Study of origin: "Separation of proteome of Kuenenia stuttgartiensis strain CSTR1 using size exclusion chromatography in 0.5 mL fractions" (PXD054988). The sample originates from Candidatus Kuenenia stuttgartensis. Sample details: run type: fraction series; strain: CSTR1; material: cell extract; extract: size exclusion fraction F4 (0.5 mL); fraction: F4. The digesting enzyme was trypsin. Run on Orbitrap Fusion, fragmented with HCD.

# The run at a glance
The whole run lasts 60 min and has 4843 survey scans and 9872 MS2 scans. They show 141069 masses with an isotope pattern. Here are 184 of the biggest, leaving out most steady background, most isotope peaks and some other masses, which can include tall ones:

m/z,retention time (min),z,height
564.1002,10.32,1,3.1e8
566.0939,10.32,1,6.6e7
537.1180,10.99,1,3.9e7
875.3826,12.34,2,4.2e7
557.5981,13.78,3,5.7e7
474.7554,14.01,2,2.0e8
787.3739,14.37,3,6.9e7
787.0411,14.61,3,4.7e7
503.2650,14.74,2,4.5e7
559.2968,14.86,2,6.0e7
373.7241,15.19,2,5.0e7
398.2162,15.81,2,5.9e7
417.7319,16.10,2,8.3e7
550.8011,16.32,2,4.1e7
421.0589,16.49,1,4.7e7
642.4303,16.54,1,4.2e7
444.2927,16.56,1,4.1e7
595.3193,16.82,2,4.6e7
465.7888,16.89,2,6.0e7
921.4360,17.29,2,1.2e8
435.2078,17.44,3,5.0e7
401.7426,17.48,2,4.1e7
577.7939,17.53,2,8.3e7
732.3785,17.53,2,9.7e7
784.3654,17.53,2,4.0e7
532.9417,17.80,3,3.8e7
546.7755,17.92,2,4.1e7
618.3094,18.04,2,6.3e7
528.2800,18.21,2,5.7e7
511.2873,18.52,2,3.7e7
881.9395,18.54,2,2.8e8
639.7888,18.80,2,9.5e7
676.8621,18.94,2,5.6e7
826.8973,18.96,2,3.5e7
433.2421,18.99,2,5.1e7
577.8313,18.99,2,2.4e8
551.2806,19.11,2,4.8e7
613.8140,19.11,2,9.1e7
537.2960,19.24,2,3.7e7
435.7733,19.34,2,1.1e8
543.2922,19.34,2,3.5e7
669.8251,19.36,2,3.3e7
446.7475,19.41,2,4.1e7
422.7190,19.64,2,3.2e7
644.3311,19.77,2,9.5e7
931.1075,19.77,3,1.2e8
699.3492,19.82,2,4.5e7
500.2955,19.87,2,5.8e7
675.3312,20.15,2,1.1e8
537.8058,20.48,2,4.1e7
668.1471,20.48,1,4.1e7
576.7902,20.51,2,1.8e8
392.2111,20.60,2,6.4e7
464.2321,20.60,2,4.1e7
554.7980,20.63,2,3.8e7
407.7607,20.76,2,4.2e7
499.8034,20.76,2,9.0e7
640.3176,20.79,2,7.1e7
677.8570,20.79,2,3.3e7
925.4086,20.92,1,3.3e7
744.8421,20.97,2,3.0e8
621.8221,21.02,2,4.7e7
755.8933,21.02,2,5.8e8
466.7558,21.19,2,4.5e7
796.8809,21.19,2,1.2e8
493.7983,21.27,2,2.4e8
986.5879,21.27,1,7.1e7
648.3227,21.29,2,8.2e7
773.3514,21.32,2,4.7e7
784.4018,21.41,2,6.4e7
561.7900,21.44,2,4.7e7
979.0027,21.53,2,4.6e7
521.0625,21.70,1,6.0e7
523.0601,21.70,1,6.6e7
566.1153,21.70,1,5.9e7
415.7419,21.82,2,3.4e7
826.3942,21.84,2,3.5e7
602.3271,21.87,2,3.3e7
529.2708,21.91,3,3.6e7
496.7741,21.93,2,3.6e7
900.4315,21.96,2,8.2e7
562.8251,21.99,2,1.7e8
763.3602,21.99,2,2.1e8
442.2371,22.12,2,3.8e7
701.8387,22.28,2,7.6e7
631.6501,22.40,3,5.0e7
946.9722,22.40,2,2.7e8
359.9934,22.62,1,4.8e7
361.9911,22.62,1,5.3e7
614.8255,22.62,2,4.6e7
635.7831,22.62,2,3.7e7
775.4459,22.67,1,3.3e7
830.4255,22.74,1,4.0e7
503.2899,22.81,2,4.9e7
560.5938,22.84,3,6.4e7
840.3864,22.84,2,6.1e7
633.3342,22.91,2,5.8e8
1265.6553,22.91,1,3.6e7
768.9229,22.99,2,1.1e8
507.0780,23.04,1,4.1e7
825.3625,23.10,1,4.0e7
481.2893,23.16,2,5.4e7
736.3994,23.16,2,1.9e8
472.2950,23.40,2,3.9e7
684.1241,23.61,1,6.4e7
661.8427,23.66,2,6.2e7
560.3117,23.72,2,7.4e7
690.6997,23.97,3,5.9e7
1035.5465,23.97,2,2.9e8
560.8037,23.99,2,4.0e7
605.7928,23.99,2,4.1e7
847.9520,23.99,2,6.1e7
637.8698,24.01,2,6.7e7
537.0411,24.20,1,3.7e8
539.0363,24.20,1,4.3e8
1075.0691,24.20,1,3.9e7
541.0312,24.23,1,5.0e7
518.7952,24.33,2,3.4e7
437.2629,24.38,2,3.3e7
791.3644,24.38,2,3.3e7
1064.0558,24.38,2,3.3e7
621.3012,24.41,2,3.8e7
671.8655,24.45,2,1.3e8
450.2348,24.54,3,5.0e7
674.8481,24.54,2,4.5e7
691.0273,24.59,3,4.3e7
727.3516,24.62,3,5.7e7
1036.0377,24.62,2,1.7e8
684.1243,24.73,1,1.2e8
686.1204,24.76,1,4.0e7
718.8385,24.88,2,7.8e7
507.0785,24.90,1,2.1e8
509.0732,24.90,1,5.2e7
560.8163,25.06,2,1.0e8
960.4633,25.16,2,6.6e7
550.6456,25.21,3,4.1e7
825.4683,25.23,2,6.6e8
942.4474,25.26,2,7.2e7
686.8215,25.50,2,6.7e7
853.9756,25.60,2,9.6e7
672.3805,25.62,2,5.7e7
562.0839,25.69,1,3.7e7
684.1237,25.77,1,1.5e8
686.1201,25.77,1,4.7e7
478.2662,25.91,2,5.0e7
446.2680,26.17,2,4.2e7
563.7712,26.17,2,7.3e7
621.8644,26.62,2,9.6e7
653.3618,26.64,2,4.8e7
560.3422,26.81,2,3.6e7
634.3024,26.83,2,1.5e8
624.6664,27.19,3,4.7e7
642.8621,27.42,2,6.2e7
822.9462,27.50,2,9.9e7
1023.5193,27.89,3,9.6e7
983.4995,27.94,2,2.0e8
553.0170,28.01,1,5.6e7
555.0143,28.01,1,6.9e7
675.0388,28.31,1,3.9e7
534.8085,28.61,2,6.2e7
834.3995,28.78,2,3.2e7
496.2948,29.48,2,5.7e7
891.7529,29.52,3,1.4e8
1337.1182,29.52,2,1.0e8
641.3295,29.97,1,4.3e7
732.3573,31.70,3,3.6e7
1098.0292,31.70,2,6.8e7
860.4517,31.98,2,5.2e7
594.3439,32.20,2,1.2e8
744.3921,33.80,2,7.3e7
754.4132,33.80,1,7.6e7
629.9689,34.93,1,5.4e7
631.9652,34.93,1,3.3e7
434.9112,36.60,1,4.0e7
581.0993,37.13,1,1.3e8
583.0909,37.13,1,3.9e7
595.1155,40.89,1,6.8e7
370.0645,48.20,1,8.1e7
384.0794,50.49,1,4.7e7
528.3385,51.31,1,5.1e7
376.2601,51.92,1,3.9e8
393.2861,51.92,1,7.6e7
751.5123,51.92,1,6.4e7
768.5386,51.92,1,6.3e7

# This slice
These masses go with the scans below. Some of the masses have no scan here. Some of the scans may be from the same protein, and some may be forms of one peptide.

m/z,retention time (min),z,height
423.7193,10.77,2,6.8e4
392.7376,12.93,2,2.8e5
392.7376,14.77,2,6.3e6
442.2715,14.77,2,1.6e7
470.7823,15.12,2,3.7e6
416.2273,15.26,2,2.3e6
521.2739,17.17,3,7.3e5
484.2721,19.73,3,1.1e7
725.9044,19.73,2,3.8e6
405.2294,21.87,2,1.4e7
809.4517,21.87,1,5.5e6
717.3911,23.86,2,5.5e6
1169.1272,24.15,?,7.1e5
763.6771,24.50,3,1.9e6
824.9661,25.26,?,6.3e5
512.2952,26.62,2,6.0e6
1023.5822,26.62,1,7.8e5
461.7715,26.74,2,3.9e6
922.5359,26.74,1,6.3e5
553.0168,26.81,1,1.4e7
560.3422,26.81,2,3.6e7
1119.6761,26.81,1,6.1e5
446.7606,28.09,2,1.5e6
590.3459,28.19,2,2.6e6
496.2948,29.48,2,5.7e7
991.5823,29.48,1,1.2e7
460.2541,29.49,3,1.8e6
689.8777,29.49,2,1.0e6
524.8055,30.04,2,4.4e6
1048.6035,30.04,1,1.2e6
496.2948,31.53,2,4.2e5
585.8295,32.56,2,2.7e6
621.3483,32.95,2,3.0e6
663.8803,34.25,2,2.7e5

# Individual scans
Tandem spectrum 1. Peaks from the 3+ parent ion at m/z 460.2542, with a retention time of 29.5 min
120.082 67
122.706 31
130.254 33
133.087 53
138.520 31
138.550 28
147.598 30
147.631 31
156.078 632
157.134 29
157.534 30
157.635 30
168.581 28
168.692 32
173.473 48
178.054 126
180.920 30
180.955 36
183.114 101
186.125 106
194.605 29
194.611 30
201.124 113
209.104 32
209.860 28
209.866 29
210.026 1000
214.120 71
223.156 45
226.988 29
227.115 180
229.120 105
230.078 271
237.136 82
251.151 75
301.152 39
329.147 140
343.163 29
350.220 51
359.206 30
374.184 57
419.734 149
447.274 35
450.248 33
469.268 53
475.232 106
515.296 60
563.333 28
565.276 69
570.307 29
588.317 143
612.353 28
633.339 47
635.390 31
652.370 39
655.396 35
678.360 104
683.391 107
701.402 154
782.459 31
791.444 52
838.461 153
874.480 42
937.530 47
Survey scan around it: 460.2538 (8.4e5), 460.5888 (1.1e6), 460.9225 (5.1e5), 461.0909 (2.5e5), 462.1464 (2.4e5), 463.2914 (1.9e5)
Best match: LDNVVHLLTFAH
Assignment confidence: 99%
Fragment ions:
immonium F	120.082
y1	156.078
internal-NV-CO	186.125
a2	201.124
y2-H2O	209.104
internal-NV	214.120
internal-HL-CO	223.156
y2	227.115
b2	229.120
internal-DN	230.078
internal-VH	237.136
internal-HL	251.151
internal-DNV	329.147
b3	343.163
internal-VHL	350.220
y3	374.184
y7(2+)	419.734
internal-NVVH	450.248
y8(2+)	469.268
y4	475.232
y5-H2O	570.307
y5	588.317
y11(2+)	633.339
b6	678.360
y6-H2O	683.391
y6	701.402
b7	791.444
y7	838.461
y8	937.530

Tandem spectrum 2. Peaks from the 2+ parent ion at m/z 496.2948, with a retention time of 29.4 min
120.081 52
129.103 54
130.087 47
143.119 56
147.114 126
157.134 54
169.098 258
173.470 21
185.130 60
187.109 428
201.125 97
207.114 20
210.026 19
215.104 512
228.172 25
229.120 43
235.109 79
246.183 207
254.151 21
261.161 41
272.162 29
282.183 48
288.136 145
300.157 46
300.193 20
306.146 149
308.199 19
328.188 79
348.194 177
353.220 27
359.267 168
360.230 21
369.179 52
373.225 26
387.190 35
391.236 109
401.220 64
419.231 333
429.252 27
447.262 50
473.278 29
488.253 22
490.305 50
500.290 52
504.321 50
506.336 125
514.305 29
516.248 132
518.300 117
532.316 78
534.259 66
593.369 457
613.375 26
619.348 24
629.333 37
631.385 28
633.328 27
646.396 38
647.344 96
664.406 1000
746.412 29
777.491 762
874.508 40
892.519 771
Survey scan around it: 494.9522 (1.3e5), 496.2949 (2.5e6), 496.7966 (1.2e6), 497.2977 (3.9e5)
Best match: VDIASFLVK
Assignment confidence: 99%
Fragment ions:
immonium F	120.081
y1-H2O	129.103
y1-NH3	130.087
y1	147.114
internal-IA-CO	157.134
internal-IA	185.130
a2	187.109
internal-DI-CO	201.125
internal-SF-CO	207.114
b2	215.104
y2-H2O	228.172
internal-DI	229.120
internal-SF	235.109
y2	246.183
internal-IAS-H2O	254.151
internal-FL	261.161
internal-IAS	272.162
internal-ASF-H2O	288.136
internal-DIA	300.157
a3	300.193
internal-ASF	306.146
b3	328.188
internal-SFL	348.194
y3	359.267
internal-FLV	360.230
internal-DIAS	387.190
internal-IASF	419.231
internal-SFLV	447.262
y4	506.336
y5	593.369
b6	633.328
y6-H2O	646.396
y6	664.406
b7	746.412
y7	777.491
y8-H2O	874.508
y8	892.519

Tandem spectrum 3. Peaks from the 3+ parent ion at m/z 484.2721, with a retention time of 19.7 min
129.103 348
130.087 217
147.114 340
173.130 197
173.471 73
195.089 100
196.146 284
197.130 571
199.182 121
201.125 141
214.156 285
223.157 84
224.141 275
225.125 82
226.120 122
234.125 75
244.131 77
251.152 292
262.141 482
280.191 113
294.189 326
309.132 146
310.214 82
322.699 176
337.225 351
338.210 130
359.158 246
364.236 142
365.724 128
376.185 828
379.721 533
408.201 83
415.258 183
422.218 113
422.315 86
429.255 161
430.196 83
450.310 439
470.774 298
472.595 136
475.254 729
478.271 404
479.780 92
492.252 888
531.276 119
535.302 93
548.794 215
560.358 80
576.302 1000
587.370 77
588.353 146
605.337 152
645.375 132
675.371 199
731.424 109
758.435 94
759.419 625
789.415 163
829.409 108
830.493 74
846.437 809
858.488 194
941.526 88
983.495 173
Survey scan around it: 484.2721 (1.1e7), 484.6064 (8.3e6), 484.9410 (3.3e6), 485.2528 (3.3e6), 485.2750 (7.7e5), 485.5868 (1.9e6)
Best match: QLILHGNVTVNDK
Assignment confidence: 99%
Fragment ions:
y1-H2O	129.103
y1-NH3	130.087
y1	147.114
internal-VT-CO	173.130
internal-HG	195.089
internal-VT	201.125
a2	214.156
internal-LH-CO	223.157
b2-H2O	224.141
b2-NH3	225.125
y2-H2O	244.131
internal-LH	251.152
y2	262.141
b5-H2O(2+)	294.189
internal-HGN	309.132
b6-H2O(2+)	322.699
b3-H2O	337.225
b3-NH3	338.210
y3-NH3	359.158
internal-ILH	364.236
y3	376.185
b7-H2O(2+)	379.721
internal-HGNV	408.201
internal-LHGN	422.218
b8-H2O(2+)	429.255
internal-TVND	430.196
b4-H2O	450.310
y4	475.254
p-H2O(3+)	478.271
b9-H2O(2+)	479.780
y9(2+)	492.252
y10(2+)	548.794
y5	576.302
b5-H2O	587.370
b5-NH3	588.353
y11(2+)	605.337
b6-NH3	645.375
y6	675.371
b7-H2O	758.435
b7-NH3	759.419
y7	789.415
y8-NH3	829.409
y8	846.437
b8-NH3	858.488
y9	983.495

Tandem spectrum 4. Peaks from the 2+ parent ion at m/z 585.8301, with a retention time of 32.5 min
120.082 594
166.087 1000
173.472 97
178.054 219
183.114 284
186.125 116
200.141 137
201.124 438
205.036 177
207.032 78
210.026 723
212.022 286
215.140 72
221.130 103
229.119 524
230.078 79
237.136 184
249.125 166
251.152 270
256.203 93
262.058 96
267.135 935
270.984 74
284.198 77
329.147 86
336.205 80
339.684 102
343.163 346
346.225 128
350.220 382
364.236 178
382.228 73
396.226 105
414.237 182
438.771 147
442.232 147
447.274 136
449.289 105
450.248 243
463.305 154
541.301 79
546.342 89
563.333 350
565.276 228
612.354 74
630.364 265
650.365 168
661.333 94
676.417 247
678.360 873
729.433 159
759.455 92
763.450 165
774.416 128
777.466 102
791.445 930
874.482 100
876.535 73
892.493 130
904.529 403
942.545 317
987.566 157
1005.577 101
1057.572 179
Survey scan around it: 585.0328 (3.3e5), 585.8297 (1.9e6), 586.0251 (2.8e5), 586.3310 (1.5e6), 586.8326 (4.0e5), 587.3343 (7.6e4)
Relative to scan 1, the neutral mass is about 208.10 Da lighter. Recurring here: scan 1's b2, b3, b6 and b7. Moved by the same mass: scan 1's y3 to 166.087 (y1 here), y4 to 267.135 (y2 here), y7 to 630.364 (y5 here), y8 to 729.433 (y6 here).
Best match: LDNVVHLLTF
Assignment confidence: 99%
Fragment ions:
immonium F	120.082
y1	166.087
a2	201.124
internal-LT	215.140
b2	229.119
internal-DN	230.078
internal-VH	237.136
y2-H2O	249.125
internal-HL	251.152
y2	267.135
internal-DNV	329.147
internal-VVH	336.205
b6(2+)	339.684
b3	343.163
internal-VHL	350.220
internal-HLL	364.236
b7(2+)	396.226
a4	414.237
b4	442.232
internal-VVHL	449.289
internal-NVVH	450.248
internal-VHLL	463.305
b5	541.301
y5-H2O	612.354
y5	630.364
a6	650.365
b6-NH3	661.333
b6	678.360
y6	729.433
a7	763.450
b7-NH3	774.416
b7	791.445
a8	876.535
b8	904.529
y8	942.545
b9-H2O	987.566
b9	1005.577
y9	1057.572

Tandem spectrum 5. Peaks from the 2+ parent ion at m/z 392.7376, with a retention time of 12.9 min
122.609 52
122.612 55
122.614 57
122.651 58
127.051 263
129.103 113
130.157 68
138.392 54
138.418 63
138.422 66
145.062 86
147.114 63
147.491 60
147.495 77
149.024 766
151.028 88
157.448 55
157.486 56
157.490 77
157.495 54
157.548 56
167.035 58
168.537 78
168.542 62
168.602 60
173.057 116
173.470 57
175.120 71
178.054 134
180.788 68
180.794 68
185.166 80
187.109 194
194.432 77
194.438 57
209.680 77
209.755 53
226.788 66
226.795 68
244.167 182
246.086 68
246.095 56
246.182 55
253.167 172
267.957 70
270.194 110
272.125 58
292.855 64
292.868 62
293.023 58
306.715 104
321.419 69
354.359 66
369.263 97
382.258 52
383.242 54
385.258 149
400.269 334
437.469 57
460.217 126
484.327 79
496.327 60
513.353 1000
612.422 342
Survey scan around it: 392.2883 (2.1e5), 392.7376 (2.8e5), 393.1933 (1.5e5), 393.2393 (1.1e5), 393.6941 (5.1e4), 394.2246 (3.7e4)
Best match: GDVIRPK
Assignment confidence: 95%
Fragment ions:
y1-H2O	129.103
a2	145.062
y1	147.114
b2	173.057
y2	244.167
b3	272.125
y5(2+)	306.715
internal-VIR	369.263
y3-H2O	382.258
y3-NH3	383.242
y3	400.269
y4-NH3	496.327
y4	513.353
y5	612.422

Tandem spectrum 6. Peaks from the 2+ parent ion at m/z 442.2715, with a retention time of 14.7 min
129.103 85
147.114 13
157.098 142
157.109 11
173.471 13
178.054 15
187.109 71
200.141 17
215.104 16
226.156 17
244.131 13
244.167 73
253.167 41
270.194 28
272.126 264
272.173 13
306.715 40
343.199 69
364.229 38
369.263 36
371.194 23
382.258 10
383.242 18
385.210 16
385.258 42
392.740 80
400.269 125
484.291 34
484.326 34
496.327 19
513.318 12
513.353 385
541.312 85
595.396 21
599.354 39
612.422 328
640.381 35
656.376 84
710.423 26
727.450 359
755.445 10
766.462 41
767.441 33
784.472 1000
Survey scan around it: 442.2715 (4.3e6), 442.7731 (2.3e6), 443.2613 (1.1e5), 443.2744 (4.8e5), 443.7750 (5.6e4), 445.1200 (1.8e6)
Against scan 5, this peptide measures about 99.07 Da heavier. The peaks in common include that scan's y1, y2, y3, y4, y5 and y5(2+). Shifted by that mass: scan 5's b2 to 272.126 (b3 here), b3 to 371.194 (b4 here).
Best match: VGDVIRPK
Assignment confidence: 99%
Fragment ions:
a2	129.103
y1	147.114
b2	157.098
internal-DV-CO	187.109
internal-DV	215.104
y2-H2O	226.156
a3	244.131
y2	244.167
internal-IR	270.194
b3	272.126
y5(2+)	306.715
a4	343.199
y6(2+)	364.229
internal-VIR	369.263
b4	371.194
y3-H2O	382.258
y3-NH3	383.242
internal-GDVI	385.210
y7(2+)	392.740
y3	400.269
internal-DVIR	484.291
y4-NH3	496.327
y4	513.353
y5-NH3	595.396
y5	612.422
b6	640.381
y6-NH3	710.423
y6	727.450
y7-H2O	766.462
y7-NH3	767.441
y7	784.472

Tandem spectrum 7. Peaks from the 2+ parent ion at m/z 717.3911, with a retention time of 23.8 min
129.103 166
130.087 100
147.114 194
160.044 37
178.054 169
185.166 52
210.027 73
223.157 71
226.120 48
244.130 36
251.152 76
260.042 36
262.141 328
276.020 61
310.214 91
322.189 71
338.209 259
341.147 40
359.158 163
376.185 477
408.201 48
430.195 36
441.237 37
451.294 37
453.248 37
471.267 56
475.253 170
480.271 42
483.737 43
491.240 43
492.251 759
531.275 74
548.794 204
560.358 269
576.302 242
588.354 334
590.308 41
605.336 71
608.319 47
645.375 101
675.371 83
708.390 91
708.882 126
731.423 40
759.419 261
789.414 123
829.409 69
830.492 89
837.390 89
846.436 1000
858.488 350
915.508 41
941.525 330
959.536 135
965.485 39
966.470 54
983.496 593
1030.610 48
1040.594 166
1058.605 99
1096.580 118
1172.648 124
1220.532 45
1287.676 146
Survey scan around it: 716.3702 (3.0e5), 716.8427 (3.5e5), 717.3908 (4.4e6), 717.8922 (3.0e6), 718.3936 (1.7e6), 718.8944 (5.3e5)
Against scan 3, the neutral mass is about 17.03 Da lighter. Recurring here: scan 3's y5, y6, y7, y8, y9, y9(2+), y10(2+) and y11(2+).
Best match: [-17.0265]-QLILHGNVTVNDK
Assignment confidence: 99%
Fragment ions:
y1-H2O	129.103
y1-NH3	130.087
y1	147.114
internal-LH-CO	223.157
y2-H2O	244.130
internal-LH	251.152
y2	262.141
a3	310.214
b3	338.209
y3-NH3	359.158
y3	376.185
internal-HGNV	408.201
internal-TVND	430.195
b4	451.294
b9-H2O(2+)	471.267
y4	475.253
b9(2+)	480.271
y9-NH3(2+)	483.737
y9(2+)	492.251
y10(2+)	548.794
a5	560.358
y5	576.302
b5	588.354
y11(2+)	605.336
b6	645.375
y6	675.371
p-H2O(2+)	708.390
p-NH3(2+)	708.882
a7	731.423
b7	759.419
y7	789.414
y8-NH3	829.409
a8	830.492
y8	846.436
b8	858.488
b9-H2O	941.525
b9	959.536
y9-H2O	965.485
y9-NH3	966.470
y9	983.496
a10	1030.610
b10-H2O	1040.594
b10	1058.605
y10	1096.580
b11	1172.648
b12	1287.676

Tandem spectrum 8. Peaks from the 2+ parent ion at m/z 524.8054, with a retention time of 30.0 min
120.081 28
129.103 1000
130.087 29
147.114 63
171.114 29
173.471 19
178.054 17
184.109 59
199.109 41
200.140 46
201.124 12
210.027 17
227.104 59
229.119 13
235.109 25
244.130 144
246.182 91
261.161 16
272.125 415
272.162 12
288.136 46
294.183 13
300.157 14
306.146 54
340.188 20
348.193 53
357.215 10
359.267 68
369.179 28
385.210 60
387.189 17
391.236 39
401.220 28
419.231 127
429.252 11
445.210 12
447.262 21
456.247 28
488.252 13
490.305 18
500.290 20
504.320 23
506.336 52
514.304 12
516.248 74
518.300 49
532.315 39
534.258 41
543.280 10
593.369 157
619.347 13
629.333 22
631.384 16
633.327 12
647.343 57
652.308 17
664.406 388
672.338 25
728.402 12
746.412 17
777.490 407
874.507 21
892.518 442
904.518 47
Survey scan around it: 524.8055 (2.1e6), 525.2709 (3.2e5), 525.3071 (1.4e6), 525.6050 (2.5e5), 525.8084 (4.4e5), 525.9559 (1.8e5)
Relative to scan 2, the neutral mass is about 57.02 Da heavier. Shared peaks include scan 2's y1, y2, y3, y4, y5, y6, y7 and y8. Moved by the same mass: that scan's b2 to 272.125, b3 to 385.210.
Best match: [+57.0215]-VDIASFLVK
Assignment confidence: 85%
Fragment ions:
immonium F	120.081
a1	129.103
y1-NH3	130.087
y1	147.114
internal-DI-CO	201.124
internal-DI	229.119
internal-SF	235.109
a2	244.130
y2	246.182
internal-FL	261.161
b2	272.125
internal-IAS	272.162
internal-ASF-H2O	288.136
internal-DIA	300.157
internal-ASF	306.146
internal-SFL	348.193
a3	357.215
y3	359.267
b3	385.210
internal-DIAS	387.189
internal-IASF	419.231
internal-SFLV	447.262
b4	456.247
y4	506.336
b5	543.280
y5	593.369
y6	664.406
b6-H2O	672.338
y7	777.490
y8-H2O	874.507
y8	892.518

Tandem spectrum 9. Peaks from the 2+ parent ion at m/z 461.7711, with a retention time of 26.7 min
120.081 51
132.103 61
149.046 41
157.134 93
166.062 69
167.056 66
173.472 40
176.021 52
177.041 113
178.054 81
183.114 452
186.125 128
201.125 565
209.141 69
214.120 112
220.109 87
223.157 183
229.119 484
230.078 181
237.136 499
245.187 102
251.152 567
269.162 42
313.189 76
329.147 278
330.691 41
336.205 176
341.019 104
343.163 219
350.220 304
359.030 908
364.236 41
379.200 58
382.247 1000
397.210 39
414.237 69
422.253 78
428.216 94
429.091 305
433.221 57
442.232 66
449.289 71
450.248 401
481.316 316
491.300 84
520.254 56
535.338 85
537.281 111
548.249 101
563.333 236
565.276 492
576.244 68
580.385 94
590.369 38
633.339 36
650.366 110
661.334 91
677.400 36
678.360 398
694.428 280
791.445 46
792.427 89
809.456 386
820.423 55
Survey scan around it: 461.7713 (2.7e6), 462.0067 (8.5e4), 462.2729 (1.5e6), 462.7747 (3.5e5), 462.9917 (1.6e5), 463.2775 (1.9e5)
Against scan 4, this peptide measures about 248.12 Da lighter. The peaks in common include that scan's b2, b3, b4, b6 and b7. Moved by the same mass: scan 4's y5 to 382.247 (y3 here), y6 to 481.316 (y4 here), y8 to 694.428 (y6 here), y9 to 809.456 (y7 here).
Best match: LDNVVHLL
Assignment confidence: 99%
Fragment ions:
y1	132.103
a2	201.125
b2	229.119
y2	245.187
internal-NVV	313.189
internal-DNV	329.147
internal-VVH	336.205
b3	343.163
internal-VHL	350.220
y3-H2O	364.236
y3	382.247
a4	414.237
internal-DNVV	428.216
b4	442.232
internal-VVHL	449.289
internal-NVVH	450.248
y4	481.316
y5	580.385
a6	650.366
b6-NH3	661.334
y6-NH3	677.400
b6	678.360
y6	694.428
b7	791.445
y7-NH3	792.427
y7	809.456

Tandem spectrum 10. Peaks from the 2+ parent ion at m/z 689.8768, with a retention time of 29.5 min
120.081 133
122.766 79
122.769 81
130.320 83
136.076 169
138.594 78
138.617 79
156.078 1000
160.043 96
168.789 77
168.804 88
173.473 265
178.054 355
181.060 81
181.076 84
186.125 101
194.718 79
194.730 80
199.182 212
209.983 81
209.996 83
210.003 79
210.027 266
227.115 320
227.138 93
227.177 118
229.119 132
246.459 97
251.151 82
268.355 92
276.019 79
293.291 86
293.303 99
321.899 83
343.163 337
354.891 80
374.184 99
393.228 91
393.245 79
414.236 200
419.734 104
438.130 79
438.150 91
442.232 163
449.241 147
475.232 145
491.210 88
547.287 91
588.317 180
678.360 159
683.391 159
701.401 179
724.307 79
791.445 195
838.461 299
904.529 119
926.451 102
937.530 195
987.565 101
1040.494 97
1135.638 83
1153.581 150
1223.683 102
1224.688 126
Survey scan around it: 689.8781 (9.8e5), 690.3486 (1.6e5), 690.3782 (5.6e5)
The same neutral mass as scan 1, in a different charge state and at about the same time. The peaks in common include that scan's y2, y3, y4, y5, y6, y7, y7(2+) and y8.
Best match: LDNVVHLLTFAH
Assignment confidence: 99%
Fragment ions:
immonium F	120.081
y1	156.078
internal-LL-CO	199.182
y2	227.115
internal-LL	227.177
b2	229.119
internal-HL	251.151
b3	343.163
y3	374.184
a4	414.236
y7(2+)	419.734
b4	442.232
y4	475.232
y5	588.317
b6	678.360
y6-H2O	683.391
y6	701.401
b7	791.445
y7	838.461
b8	904.529
y8	937.530
b9-H2O	987.565
b11	1223.683
b11 iso1	1224.688

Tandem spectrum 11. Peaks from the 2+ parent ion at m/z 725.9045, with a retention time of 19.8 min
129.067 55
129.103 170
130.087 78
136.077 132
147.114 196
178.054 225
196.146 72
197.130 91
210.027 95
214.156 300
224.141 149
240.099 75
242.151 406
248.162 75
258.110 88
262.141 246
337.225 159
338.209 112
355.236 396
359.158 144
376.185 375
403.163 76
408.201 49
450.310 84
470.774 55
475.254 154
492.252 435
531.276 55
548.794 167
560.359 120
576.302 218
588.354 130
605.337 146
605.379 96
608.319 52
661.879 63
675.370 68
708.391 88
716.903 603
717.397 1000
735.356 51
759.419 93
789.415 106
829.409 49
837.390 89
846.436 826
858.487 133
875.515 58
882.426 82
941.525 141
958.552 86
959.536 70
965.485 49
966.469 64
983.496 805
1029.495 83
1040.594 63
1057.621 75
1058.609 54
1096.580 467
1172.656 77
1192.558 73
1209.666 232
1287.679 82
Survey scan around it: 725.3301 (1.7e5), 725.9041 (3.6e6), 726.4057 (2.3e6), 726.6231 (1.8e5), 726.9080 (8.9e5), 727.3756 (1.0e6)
Same neutral mass as scan 3, in a different charge state and at about the same time. Recurring here: that scan's y5, y6, y7, y8, y9, y9(2+), y10(2+) and y11(2+).
Best match: QLILHGNVTVNDK
Assignment confidence: 99%
Fragment ions:
y1-H2O	129.103
y1-NH3	130.087
y1	147.114
a2	214.156
b2-H2O	224.141
b2	242.151
y2	262.141
b3-H2O	337.225
b3-NH3	338.209
b3	355.236
y3-NH3	359.158
y3	376.185
internal-HGNV	408.201
b4-H2O	450.310
y4	475.254
y9(2+)	492.252
y10(2+)	548.794
y5	576.302
b5-NH3	588.354
y11(2+)	605.337
b5	605.379
y12(2+)	661.879
y6	675.370
p-H2O(2+)	716.903
p-NH3(2+)	717.397
b7-NH3	759.419
y7	789.415
y8-NH3	829.409
y8	846.436
b8-NH3	858.487
b8	875.515
b9-H2O	958.552
b9-NH3	959.536
y9-H2O	965.485
y9-NH3	966.469
y9	983.496
b10-H2O	1057.621
b10-NH3	1058.609
y10	1096.580
b11-NH3	1172.656
y11	1209.666
b12-NH3	1287.679

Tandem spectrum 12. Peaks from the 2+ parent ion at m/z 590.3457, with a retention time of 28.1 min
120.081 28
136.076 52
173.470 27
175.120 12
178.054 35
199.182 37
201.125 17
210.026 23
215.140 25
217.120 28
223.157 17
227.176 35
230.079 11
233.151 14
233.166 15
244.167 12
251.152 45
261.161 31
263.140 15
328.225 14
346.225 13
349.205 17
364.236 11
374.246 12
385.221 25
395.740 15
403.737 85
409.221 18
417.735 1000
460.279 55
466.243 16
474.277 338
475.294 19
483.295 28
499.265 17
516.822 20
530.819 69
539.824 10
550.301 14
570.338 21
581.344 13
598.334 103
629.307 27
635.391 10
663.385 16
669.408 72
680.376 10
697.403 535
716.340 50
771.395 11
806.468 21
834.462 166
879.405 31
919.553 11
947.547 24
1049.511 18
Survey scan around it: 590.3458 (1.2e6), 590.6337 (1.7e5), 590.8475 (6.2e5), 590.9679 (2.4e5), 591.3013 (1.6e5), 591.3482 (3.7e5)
Best match: RLDNVVHLLT
Assignment confidence: 99%
Fragment ions:
internal-LL-CO	199.182
y2-H2O	215.140
internal-HL-CO	223.157
internal-LL	227.176
internal-DN	230.079
y2	233.151
internal-HL	251.152
y3-H2O	328.225
b6(2+)	349.205
internal-HLL	364.236
b3	385.221
b7-NH3(2+)	409.221
b7(2+)	417.735
b8(2+)	474.277
y4	483.295
b4	499.265
b9(2+)	530.819
a5	570.338
p-H2O(2+)	581.344
b5	598.334
a6	669.408
b6-NH3	680.376
b6	697.403
a7	806.468
b7	834.462
a8	919.553
b8	947.547

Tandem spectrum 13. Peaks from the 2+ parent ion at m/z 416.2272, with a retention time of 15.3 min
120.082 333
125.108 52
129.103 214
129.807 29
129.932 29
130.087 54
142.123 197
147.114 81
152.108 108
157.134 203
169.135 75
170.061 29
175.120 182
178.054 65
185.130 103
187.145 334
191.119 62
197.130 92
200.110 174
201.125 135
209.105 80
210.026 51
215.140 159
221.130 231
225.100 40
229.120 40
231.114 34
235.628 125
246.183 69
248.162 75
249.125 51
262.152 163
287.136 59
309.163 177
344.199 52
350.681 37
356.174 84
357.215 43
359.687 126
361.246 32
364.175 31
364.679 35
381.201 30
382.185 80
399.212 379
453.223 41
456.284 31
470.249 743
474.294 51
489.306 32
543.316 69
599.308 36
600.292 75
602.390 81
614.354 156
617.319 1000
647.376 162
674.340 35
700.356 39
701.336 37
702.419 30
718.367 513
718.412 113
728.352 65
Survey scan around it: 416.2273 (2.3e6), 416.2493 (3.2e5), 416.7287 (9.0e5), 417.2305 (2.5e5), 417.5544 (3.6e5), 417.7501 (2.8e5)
Best match: LTFAHSR
Assignment confidence: 99%
Fragment ions:
immonium F	120.082
y1	175.120
a2	187.145
b2-H2O	197.130
internal-AH	209.105
b2	215.140
internal-TF-CO	221.130
internal-HS	225.100
internal-TF-H2O	231.114
y4(2+)	235.628
internal-TF	249.125
y2	262.152
y5(2+)	309.163
b3-H2O	344.199
y6-H2O(2+)	350.681
internal-FAH	356.174
y6(2+)	359.687
y3-H2O	381.201
y3-NH3	382.185
y3	399.212
y4-NH3	453.223
y4	470.249
y5-H2O	599.308
y5-NH3	600.292
y5	617.319
y6-H2O	700.356
y6-NH3	701.336
y6	718.367

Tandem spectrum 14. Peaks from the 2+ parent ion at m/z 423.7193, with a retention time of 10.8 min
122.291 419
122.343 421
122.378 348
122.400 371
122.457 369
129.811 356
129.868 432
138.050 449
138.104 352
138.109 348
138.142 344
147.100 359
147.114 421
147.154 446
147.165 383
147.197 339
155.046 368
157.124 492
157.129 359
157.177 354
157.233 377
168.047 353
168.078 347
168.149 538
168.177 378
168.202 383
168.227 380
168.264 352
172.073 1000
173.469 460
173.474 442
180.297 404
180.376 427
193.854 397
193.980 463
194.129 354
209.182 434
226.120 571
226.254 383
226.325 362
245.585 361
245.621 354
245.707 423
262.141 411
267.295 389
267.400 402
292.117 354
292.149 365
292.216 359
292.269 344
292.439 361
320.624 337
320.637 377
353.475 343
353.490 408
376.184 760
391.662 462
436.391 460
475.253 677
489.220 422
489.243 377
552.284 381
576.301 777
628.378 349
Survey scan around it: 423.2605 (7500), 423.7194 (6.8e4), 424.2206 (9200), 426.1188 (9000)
Against scan 11, the neutral mass is about 604.37 Da lighter. The peaks in common include scan 11's y1, y2, y3, y4 and y5.
Best match: GNVTVNDK
Assignment confidence: 99%
Fragment ions:
y1	147.114
b2-NH3	155.046
b2	172.073
y2	262.141
y3	376.184
y4	475.253
y5	576.301

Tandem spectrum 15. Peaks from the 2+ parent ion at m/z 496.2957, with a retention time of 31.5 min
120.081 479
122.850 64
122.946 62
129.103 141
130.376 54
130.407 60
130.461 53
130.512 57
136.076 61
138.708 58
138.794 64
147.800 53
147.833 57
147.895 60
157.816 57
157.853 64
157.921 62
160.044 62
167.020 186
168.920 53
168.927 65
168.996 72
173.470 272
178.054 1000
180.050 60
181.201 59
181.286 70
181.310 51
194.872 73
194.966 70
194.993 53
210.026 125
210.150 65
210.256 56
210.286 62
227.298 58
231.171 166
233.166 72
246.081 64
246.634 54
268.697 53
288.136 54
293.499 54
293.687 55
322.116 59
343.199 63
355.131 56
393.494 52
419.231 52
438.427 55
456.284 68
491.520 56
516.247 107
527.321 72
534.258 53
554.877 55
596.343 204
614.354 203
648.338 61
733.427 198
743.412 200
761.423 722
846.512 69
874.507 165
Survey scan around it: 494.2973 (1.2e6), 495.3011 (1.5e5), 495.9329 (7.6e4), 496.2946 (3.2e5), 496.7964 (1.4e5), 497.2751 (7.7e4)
Best match: KVDIASFLV
Assignment confidence: 99%
Fragment ions:
immonium F	120.081
y2	231.171
b3	343.199
internal-IASF	419.231
b4	456.284
b5	527.321
b6-H2O	596.343
b6	614.354
a7	733.427
b7-H2O	743.412
b7	761.423
a8	846.512
b8	874.507

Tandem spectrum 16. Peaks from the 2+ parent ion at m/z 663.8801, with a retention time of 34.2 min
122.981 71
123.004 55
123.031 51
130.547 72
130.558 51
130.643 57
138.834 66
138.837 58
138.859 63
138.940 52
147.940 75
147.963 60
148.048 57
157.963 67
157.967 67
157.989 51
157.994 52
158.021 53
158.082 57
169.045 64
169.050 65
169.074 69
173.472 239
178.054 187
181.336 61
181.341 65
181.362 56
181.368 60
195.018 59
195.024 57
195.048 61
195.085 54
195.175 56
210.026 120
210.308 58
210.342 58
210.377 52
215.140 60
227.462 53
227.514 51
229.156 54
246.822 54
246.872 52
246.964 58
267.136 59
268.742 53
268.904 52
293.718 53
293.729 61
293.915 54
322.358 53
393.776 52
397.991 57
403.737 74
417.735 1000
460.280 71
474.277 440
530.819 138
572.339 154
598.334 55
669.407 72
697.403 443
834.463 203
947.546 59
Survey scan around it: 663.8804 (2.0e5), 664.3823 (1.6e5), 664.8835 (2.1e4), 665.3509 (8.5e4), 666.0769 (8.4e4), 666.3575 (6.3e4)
Against scan 12, this peptide measures about 147.07 Da heavier. The peaks in common include scan 12's b5, b6, b7, b7(2+), b8, b8(2+) and b9(2+).
Best match: RLDNVVHLLTF
Assignment confidence: 98%
Fragment ions:
internal-LT	215.140
y2	267.136
b7(2+)	417.735
b8(2+)	474.277
b9(2+)	530.819
b10-H2O(2+)	572.339
b5	598.334
a6	669.407
b6	697.403
b7	834.463
b8	947.546

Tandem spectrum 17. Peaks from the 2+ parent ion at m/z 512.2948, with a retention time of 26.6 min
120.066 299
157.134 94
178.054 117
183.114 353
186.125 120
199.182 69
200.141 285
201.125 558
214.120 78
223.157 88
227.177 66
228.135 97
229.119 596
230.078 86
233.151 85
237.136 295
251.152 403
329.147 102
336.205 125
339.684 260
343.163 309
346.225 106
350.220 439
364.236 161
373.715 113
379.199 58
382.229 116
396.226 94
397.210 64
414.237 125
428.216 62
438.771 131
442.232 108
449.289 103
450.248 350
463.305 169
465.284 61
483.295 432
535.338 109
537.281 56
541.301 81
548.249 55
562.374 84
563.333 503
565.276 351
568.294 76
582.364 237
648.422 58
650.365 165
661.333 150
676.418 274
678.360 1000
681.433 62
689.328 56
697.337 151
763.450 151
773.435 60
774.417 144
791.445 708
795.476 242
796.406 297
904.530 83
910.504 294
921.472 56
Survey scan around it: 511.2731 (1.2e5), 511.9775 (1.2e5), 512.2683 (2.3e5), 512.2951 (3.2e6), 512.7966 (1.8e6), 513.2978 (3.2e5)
Relative to scan 9, this peptide measures about 101.05 Da heavier. The peaks in common include scan 9's b2, b3, b4, b6 and b7. Moved by the same mass: scan 9's y1 to 233.151 (y2 here), y3 to 483.295 (y4 here), y4 to 582.364 (y5 here), y5 to 681.433 (y6 here), y6 to 795.476 (y7 here).
Best match: LDNVVHLLT
Assignment confidence: 99%
Fragment ions:
y1	120.066
internal-NV-CO	186.125
internal-LL-CO	199.182
a2	201.125
internal-NV	214.120
internal-HL-CO	223.157
internal-LL	227.177
b2	229.119
internal-DN	230.078
y2	233.151
internal-VH	237.136
internal-HL	251.152
internal-DNV	329.147
internal-VVH	336.205
b6(2+)	339.684
b3	343.163
internal-VHL	350.220
internal-HLL	364.236
b7(2+)	396.226
a4	414.237
internal-DNVV	428.216
b4	442.232
internal-VVHL	449.289
internal-NVVH	450.248
internal-VHLL	463.305
y4-H2O	465.284
y4	483.295
b5	541.301
y5	582.364
a6	650.365
b6-NH3	661.333
b6	678.360
y6	681.433
a7	763.450
b7-H2O	773.435
b7-NH3	774.417
b7	791.445
y7	795.476
b8	904.530
y8	910.504

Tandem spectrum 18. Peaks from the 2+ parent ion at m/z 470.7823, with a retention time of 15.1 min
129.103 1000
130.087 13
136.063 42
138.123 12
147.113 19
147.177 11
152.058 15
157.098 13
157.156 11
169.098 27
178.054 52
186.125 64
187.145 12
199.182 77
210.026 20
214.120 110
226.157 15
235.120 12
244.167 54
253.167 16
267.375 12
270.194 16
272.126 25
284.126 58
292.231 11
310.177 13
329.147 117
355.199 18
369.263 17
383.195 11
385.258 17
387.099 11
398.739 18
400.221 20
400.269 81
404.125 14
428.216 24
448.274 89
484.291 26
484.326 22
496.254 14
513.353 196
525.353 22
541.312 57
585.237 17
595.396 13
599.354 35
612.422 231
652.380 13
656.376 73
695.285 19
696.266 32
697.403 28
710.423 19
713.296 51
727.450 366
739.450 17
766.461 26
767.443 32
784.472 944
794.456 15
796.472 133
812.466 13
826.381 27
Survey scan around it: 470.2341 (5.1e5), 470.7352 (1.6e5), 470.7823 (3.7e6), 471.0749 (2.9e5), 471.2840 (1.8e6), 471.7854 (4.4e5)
Against scan 6, this peptide measures about 57.02 Da heavier. Shared peaks include that scan's y1, y2, y3, y4, y5, y6 and y7. Moved by the same mass: scan 6's b2 to 214.120, b3 to 329.147, b4 to 428.216, b6 to 697.403.
Best match: [+57.0215]-VGDVIRPK
Assignment confidence: 75%
Fragment ions:
a1	129.103
y1-NH3	130.087
y1	147.113
b1	157.098
a2	186.125
b2	214.120
y2-H2O	226.157
y2	244.167
internal-IR	270.194
internal-GDV	272.126
b3	329.147
internal-VIR	369.263
a4	400.221
y3	400.269
b4	428.216
internal-DVIR	484.291
y4	513.353
y5-NH3	595.396
y5	612.422
b6	697.403
y6-NH3	710.423
y6	727.450
y7-H2O	766.461
y7-NH3	767.443
y7	784.472
b7	794.456

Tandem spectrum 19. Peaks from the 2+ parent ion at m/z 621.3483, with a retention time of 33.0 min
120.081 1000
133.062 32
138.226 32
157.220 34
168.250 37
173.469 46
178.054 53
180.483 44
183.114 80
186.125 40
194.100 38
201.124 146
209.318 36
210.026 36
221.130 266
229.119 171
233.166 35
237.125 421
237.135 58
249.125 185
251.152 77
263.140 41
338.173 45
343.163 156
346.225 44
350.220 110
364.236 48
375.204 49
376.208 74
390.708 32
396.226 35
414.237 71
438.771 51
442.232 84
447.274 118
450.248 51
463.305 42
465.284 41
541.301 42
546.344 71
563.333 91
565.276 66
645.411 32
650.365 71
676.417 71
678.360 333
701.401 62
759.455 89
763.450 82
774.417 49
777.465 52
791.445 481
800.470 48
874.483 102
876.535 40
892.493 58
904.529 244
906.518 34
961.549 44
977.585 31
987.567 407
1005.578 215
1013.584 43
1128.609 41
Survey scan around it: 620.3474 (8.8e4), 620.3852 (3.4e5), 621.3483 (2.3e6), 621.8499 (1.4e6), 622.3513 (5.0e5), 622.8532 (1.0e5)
Relative to scan 4, this peptide measures about 71.04 Da heavier. Shared peaks include that scan's b3, b4, b5, b6, b7, b7(2+), b8 and b9. Moved by the same mass: scan 4's y1 to 237.125 (y2 here), y2 to 338.173 (y3 here), y5 to 701.401 (y6 here), y6 to 800.470 (y7 here), y8 to 1013.584 (y9 here).
Best match: LDNVVHLLTFA
Assignment confidence: 99%
Fragment ions:
immonium F	120.081
a2	201.124
internal-TF-CO	221.130
b2	229.119
y2	237.125
internal-VH	237.135
internal-TF	249.125
internal-HL	251.152
y3	338.173
b3	343.163
internal-VHL	350.220
internal-HLL	364.236
b7(2+)	396.226
a4	414.237
b4	442.232
internal-NVVH	450.248
internal-VHLL	463.305
internal-HLLT	465.284
b5	541.301
a6	650.365
b6	678.360
y6	701.401
a7	763.450
b7-NH3	774.417
b7	791.445
y7	800.470
a8	876.535
b8	904.529
a9	977.585
b9-H2O	987.567
b9	1005.578
y9	1013.584
y10	1128.609

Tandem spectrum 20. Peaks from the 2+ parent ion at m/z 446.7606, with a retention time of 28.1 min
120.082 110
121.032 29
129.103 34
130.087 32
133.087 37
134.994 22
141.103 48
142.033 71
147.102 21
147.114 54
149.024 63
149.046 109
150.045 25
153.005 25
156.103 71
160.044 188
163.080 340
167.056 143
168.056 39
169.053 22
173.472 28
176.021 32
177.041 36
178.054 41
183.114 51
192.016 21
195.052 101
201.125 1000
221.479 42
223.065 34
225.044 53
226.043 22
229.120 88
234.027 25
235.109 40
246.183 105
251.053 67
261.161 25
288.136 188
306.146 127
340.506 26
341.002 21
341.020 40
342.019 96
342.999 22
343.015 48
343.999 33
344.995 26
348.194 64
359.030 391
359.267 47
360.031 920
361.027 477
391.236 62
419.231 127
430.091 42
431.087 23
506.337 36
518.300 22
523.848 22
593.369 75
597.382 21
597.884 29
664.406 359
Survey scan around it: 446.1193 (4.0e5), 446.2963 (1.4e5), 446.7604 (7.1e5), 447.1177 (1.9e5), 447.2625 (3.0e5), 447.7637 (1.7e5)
Compared with scan 2, the neutral mass is about 99.07 Da lighter. The peaks in common include that scan's y1, y2, y3, y4, y5 and y6. Shifted by that mass: scan 2's b3 to 229.120 (b2 here).
Best match: DIASFLVK
Assignment confidence: 90%
Fragment ions:
immonium F	120.082
y1-H2O	129.103
y1-NH3	130.087
y1	147.114
a2	201.125
b2	229.120
y2	246.183
internal-ASF-H2O	288.136
internal-ASF	306.146
internal-SFL	348.194
y3	359.267
internal-IASF	419.231
y4	506.337
y5	593.369
y6	664.406

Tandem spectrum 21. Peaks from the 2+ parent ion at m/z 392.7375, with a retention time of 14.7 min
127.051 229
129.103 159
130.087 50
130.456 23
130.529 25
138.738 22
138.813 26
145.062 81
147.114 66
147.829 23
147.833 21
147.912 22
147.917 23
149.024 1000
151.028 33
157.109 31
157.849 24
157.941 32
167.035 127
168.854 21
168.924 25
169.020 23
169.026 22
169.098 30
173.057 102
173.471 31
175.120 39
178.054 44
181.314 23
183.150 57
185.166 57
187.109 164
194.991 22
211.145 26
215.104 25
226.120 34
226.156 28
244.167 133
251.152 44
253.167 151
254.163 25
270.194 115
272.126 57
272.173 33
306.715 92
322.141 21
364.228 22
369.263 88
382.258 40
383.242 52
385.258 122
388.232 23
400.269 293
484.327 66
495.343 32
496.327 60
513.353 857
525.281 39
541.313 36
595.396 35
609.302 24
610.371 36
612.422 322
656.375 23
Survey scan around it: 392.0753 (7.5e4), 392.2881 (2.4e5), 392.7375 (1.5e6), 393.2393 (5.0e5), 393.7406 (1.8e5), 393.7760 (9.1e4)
Same precursor as scan 5, but 2 min later. Recurring here: that scan's b2, b3, y1, y2, y3, y4, y5 and y5(2+).
Best match: GDVIRPK
Assignment confidence: 99%
Fragment ions:
y1-H2O	129.103
y1-NH3	130.087
a2	145.062
y1	147.114
b2	173.057
internal-DV-CO	187.109
internal-DV	215.104
y2-H2O	226.156
y2	244.167
internal-RP	254.163
internal-IR	270.194
b3	272.126
y5(2+)	306.715
y6(2+)	364.228
internal-VIR	369.263
y3-H2O	382.258
y3-NH3	383.242
y3	400.269
y4-H2O	495.343
y4-NH3	496.327
y4	513.353
b5	541.313
y5-NH3	595.396
y5	612.422

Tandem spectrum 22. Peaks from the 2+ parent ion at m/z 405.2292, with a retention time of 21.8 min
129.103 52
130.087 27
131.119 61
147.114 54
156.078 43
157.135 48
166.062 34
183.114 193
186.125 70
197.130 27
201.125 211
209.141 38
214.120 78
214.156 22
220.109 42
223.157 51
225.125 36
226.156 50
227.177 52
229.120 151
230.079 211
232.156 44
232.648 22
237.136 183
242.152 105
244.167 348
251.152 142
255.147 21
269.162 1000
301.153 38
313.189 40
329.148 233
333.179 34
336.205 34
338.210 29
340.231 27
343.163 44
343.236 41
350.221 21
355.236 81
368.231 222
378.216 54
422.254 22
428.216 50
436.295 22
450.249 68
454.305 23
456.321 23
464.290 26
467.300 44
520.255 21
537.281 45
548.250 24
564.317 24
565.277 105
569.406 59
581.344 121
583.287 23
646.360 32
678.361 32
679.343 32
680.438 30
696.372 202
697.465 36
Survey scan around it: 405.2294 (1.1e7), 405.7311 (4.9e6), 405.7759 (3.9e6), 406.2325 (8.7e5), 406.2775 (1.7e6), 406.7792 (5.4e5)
Relative to scan 9, this peptide measures about 113.08 Da lighter. The peaks in common include scan 9's b2, b3 and b6. Moved by the same mass: scan 9's y3 to 269.162 (y2 here), y4 to 368.231 (y3 here), y5 to 467.300 (y4 here), y6 to 581.344 (y5 here), y7 to 696.372 (y6 here).
Best match: LDNVVHL
Assignment confidence: 99%
Fragment ions:
a2	201.125
b2	229.120
y2-H2O	251.152
y2	269.162
internal-NVV	313.189
internal-DNV	329.148
internal-VVH	336.205
b3	343.163
y3-H2O	350.221
y3	368.231
internal-DNVV	428.216
internal-NVVH	450.249
y4	467.300
y5-NH3	564.317
y5	581.344
b6	678.361
y6-NH3	679.343
y6	696.372

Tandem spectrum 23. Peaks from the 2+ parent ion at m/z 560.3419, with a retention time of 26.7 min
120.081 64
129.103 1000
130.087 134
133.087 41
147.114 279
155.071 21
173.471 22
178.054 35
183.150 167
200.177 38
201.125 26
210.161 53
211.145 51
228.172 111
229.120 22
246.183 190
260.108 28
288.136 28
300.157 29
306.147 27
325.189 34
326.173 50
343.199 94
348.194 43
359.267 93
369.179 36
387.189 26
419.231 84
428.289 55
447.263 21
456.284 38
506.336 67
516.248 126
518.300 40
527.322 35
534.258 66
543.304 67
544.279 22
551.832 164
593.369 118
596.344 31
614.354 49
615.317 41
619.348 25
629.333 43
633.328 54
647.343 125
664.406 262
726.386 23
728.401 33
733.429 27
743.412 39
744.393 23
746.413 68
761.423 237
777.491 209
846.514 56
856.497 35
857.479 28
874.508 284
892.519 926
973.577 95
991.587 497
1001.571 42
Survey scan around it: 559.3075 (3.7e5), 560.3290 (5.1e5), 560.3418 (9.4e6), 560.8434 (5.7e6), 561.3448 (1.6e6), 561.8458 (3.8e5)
Compared with scan 8, this peptide measures about 71.07 Da heavier. Shared peaks include scan 8's y1, y2, y3, y4, y5, y6, y7 and y8. Moved by the same mass: that scan's b2 to 343.199 (b3 here), b3 to 456.284 (b4 here), b4 to 527.322 (b5 here), b5 to 614.354 (b6 here).
Best match: KVDIASFLVK
Assignment confidence: 99%
Fragment ions:
immonium F	120.081
y1-H2O	129.103
y1-NH3	130.087
y1	147.114
a2	200.177
internal-DI-CO	201.125
b2-H2O	210.161
b2-NH3	211.145
b2	228.172
internal-DI	229.120
y2	246.183
internal-ASF-H2O	288.136
internal-DIA	300.157
internal-ASF	306.147
b3-H2O	325.189
b3-NH3	326.173
b3	343.199
internal-SFL	348.194
y3	359.267
internal-DIAS	387.189
internal-IASF	419.231
a4	428.289
internal-SFLV	447.263
b4	456.284
y4	506.336
b5	527.322
p-NH3(2+)	551.832
y5	593.369
b6-H2O	596.344
b6	614.354
y6	664.406
a7	733.429
b7-H2O	743.412
b7-NH3	744.393
b7	761.423
y7	777.491
a8	846.514
b8-H2O	856.497
b8-NH3	857.479
b8	874.508
y8	892.519
b9	973.577
y9	991.587

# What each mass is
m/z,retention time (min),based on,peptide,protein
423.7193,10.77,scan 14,GNVTVNDK,rpsD
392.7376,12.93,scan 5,GDVIRPK,rpsD
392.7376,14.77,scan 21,GDVIRPK,rpsD
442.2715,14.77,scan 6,VGDVIRPK,rpsD
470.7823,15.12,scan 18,[+57.0215]-VGDVIRPK (uncertain),"rpsD, if the peptide is right"
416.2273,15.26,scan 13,LTFAHSR,rpsD
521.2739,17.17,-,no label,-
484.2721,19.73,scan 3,QLILHGNVTVNDK,rpsD
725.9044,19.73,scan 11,QLILHGNVTVNDK,rpsD
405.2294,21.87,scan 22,LDNVVHL,rpsD
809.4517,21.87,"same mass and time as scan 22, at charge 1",LDNVVHL,rpsD
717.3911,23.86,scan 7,[-17.0265]-QLILHGNVTVNDK,rpsD
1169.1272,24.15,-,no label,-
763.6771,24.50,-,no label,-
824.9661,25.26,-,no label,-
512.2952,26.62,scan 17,LDNVVHLLT,rpsD
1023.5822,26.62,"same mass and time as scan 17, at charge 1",LDNVVHLLT,rpsD
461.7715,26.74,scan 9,LDNVVHLL,rpsD
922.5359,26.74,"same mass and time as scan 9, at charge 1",LDNVVHLL,rpsD
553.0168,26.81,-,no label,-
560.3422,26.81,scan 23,KVDIASFLVK,rpsD
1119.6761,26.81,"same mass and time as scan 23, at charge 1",KVDIASFLVK,rpsD
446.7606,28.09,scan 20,DIASFLVK,rpsD
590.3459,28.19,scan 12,RLDNVVHLLT,rpsD
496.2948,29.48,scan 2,VDIASFLVK,rpsD
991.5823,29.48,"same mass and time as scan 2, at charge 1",VDIASFLVK,rpsD
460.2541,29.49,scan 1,LDNVVHLLTFAH,rpsD
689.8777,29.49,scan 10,LDNVVHLLTFAH,rpsD
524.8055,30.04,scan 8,[+57.0215]-VDIASFLVK,rpsD
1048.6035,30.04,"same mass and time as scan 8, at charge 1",[+57.0215]-VDIASFLVK,rpsD
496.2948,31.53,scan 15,KVDIASFLV,rpsD
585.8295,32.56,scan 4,LDNVVHLLTF,rpsD
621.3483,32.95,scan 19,LDNVVHLLTFA,rpsD
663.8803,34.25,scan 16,RLDNVVHLLTF,rpsD

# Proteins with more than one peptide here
- Scans 1, 2, 3, 4, 5, 6, 7, 8, 9, 10, 11, 12, 13, 14, 15, 16, 17, 19, 20, 21, 22 and 23: 17 peptides of Small ribosomal subunit protein uS4 (rpsD, A0A2C9CID0, Kuenenia stuttgartiensis). These scans cover residues 122-136 and 141-171 of its 231 residues. Scan 18 may belong here too.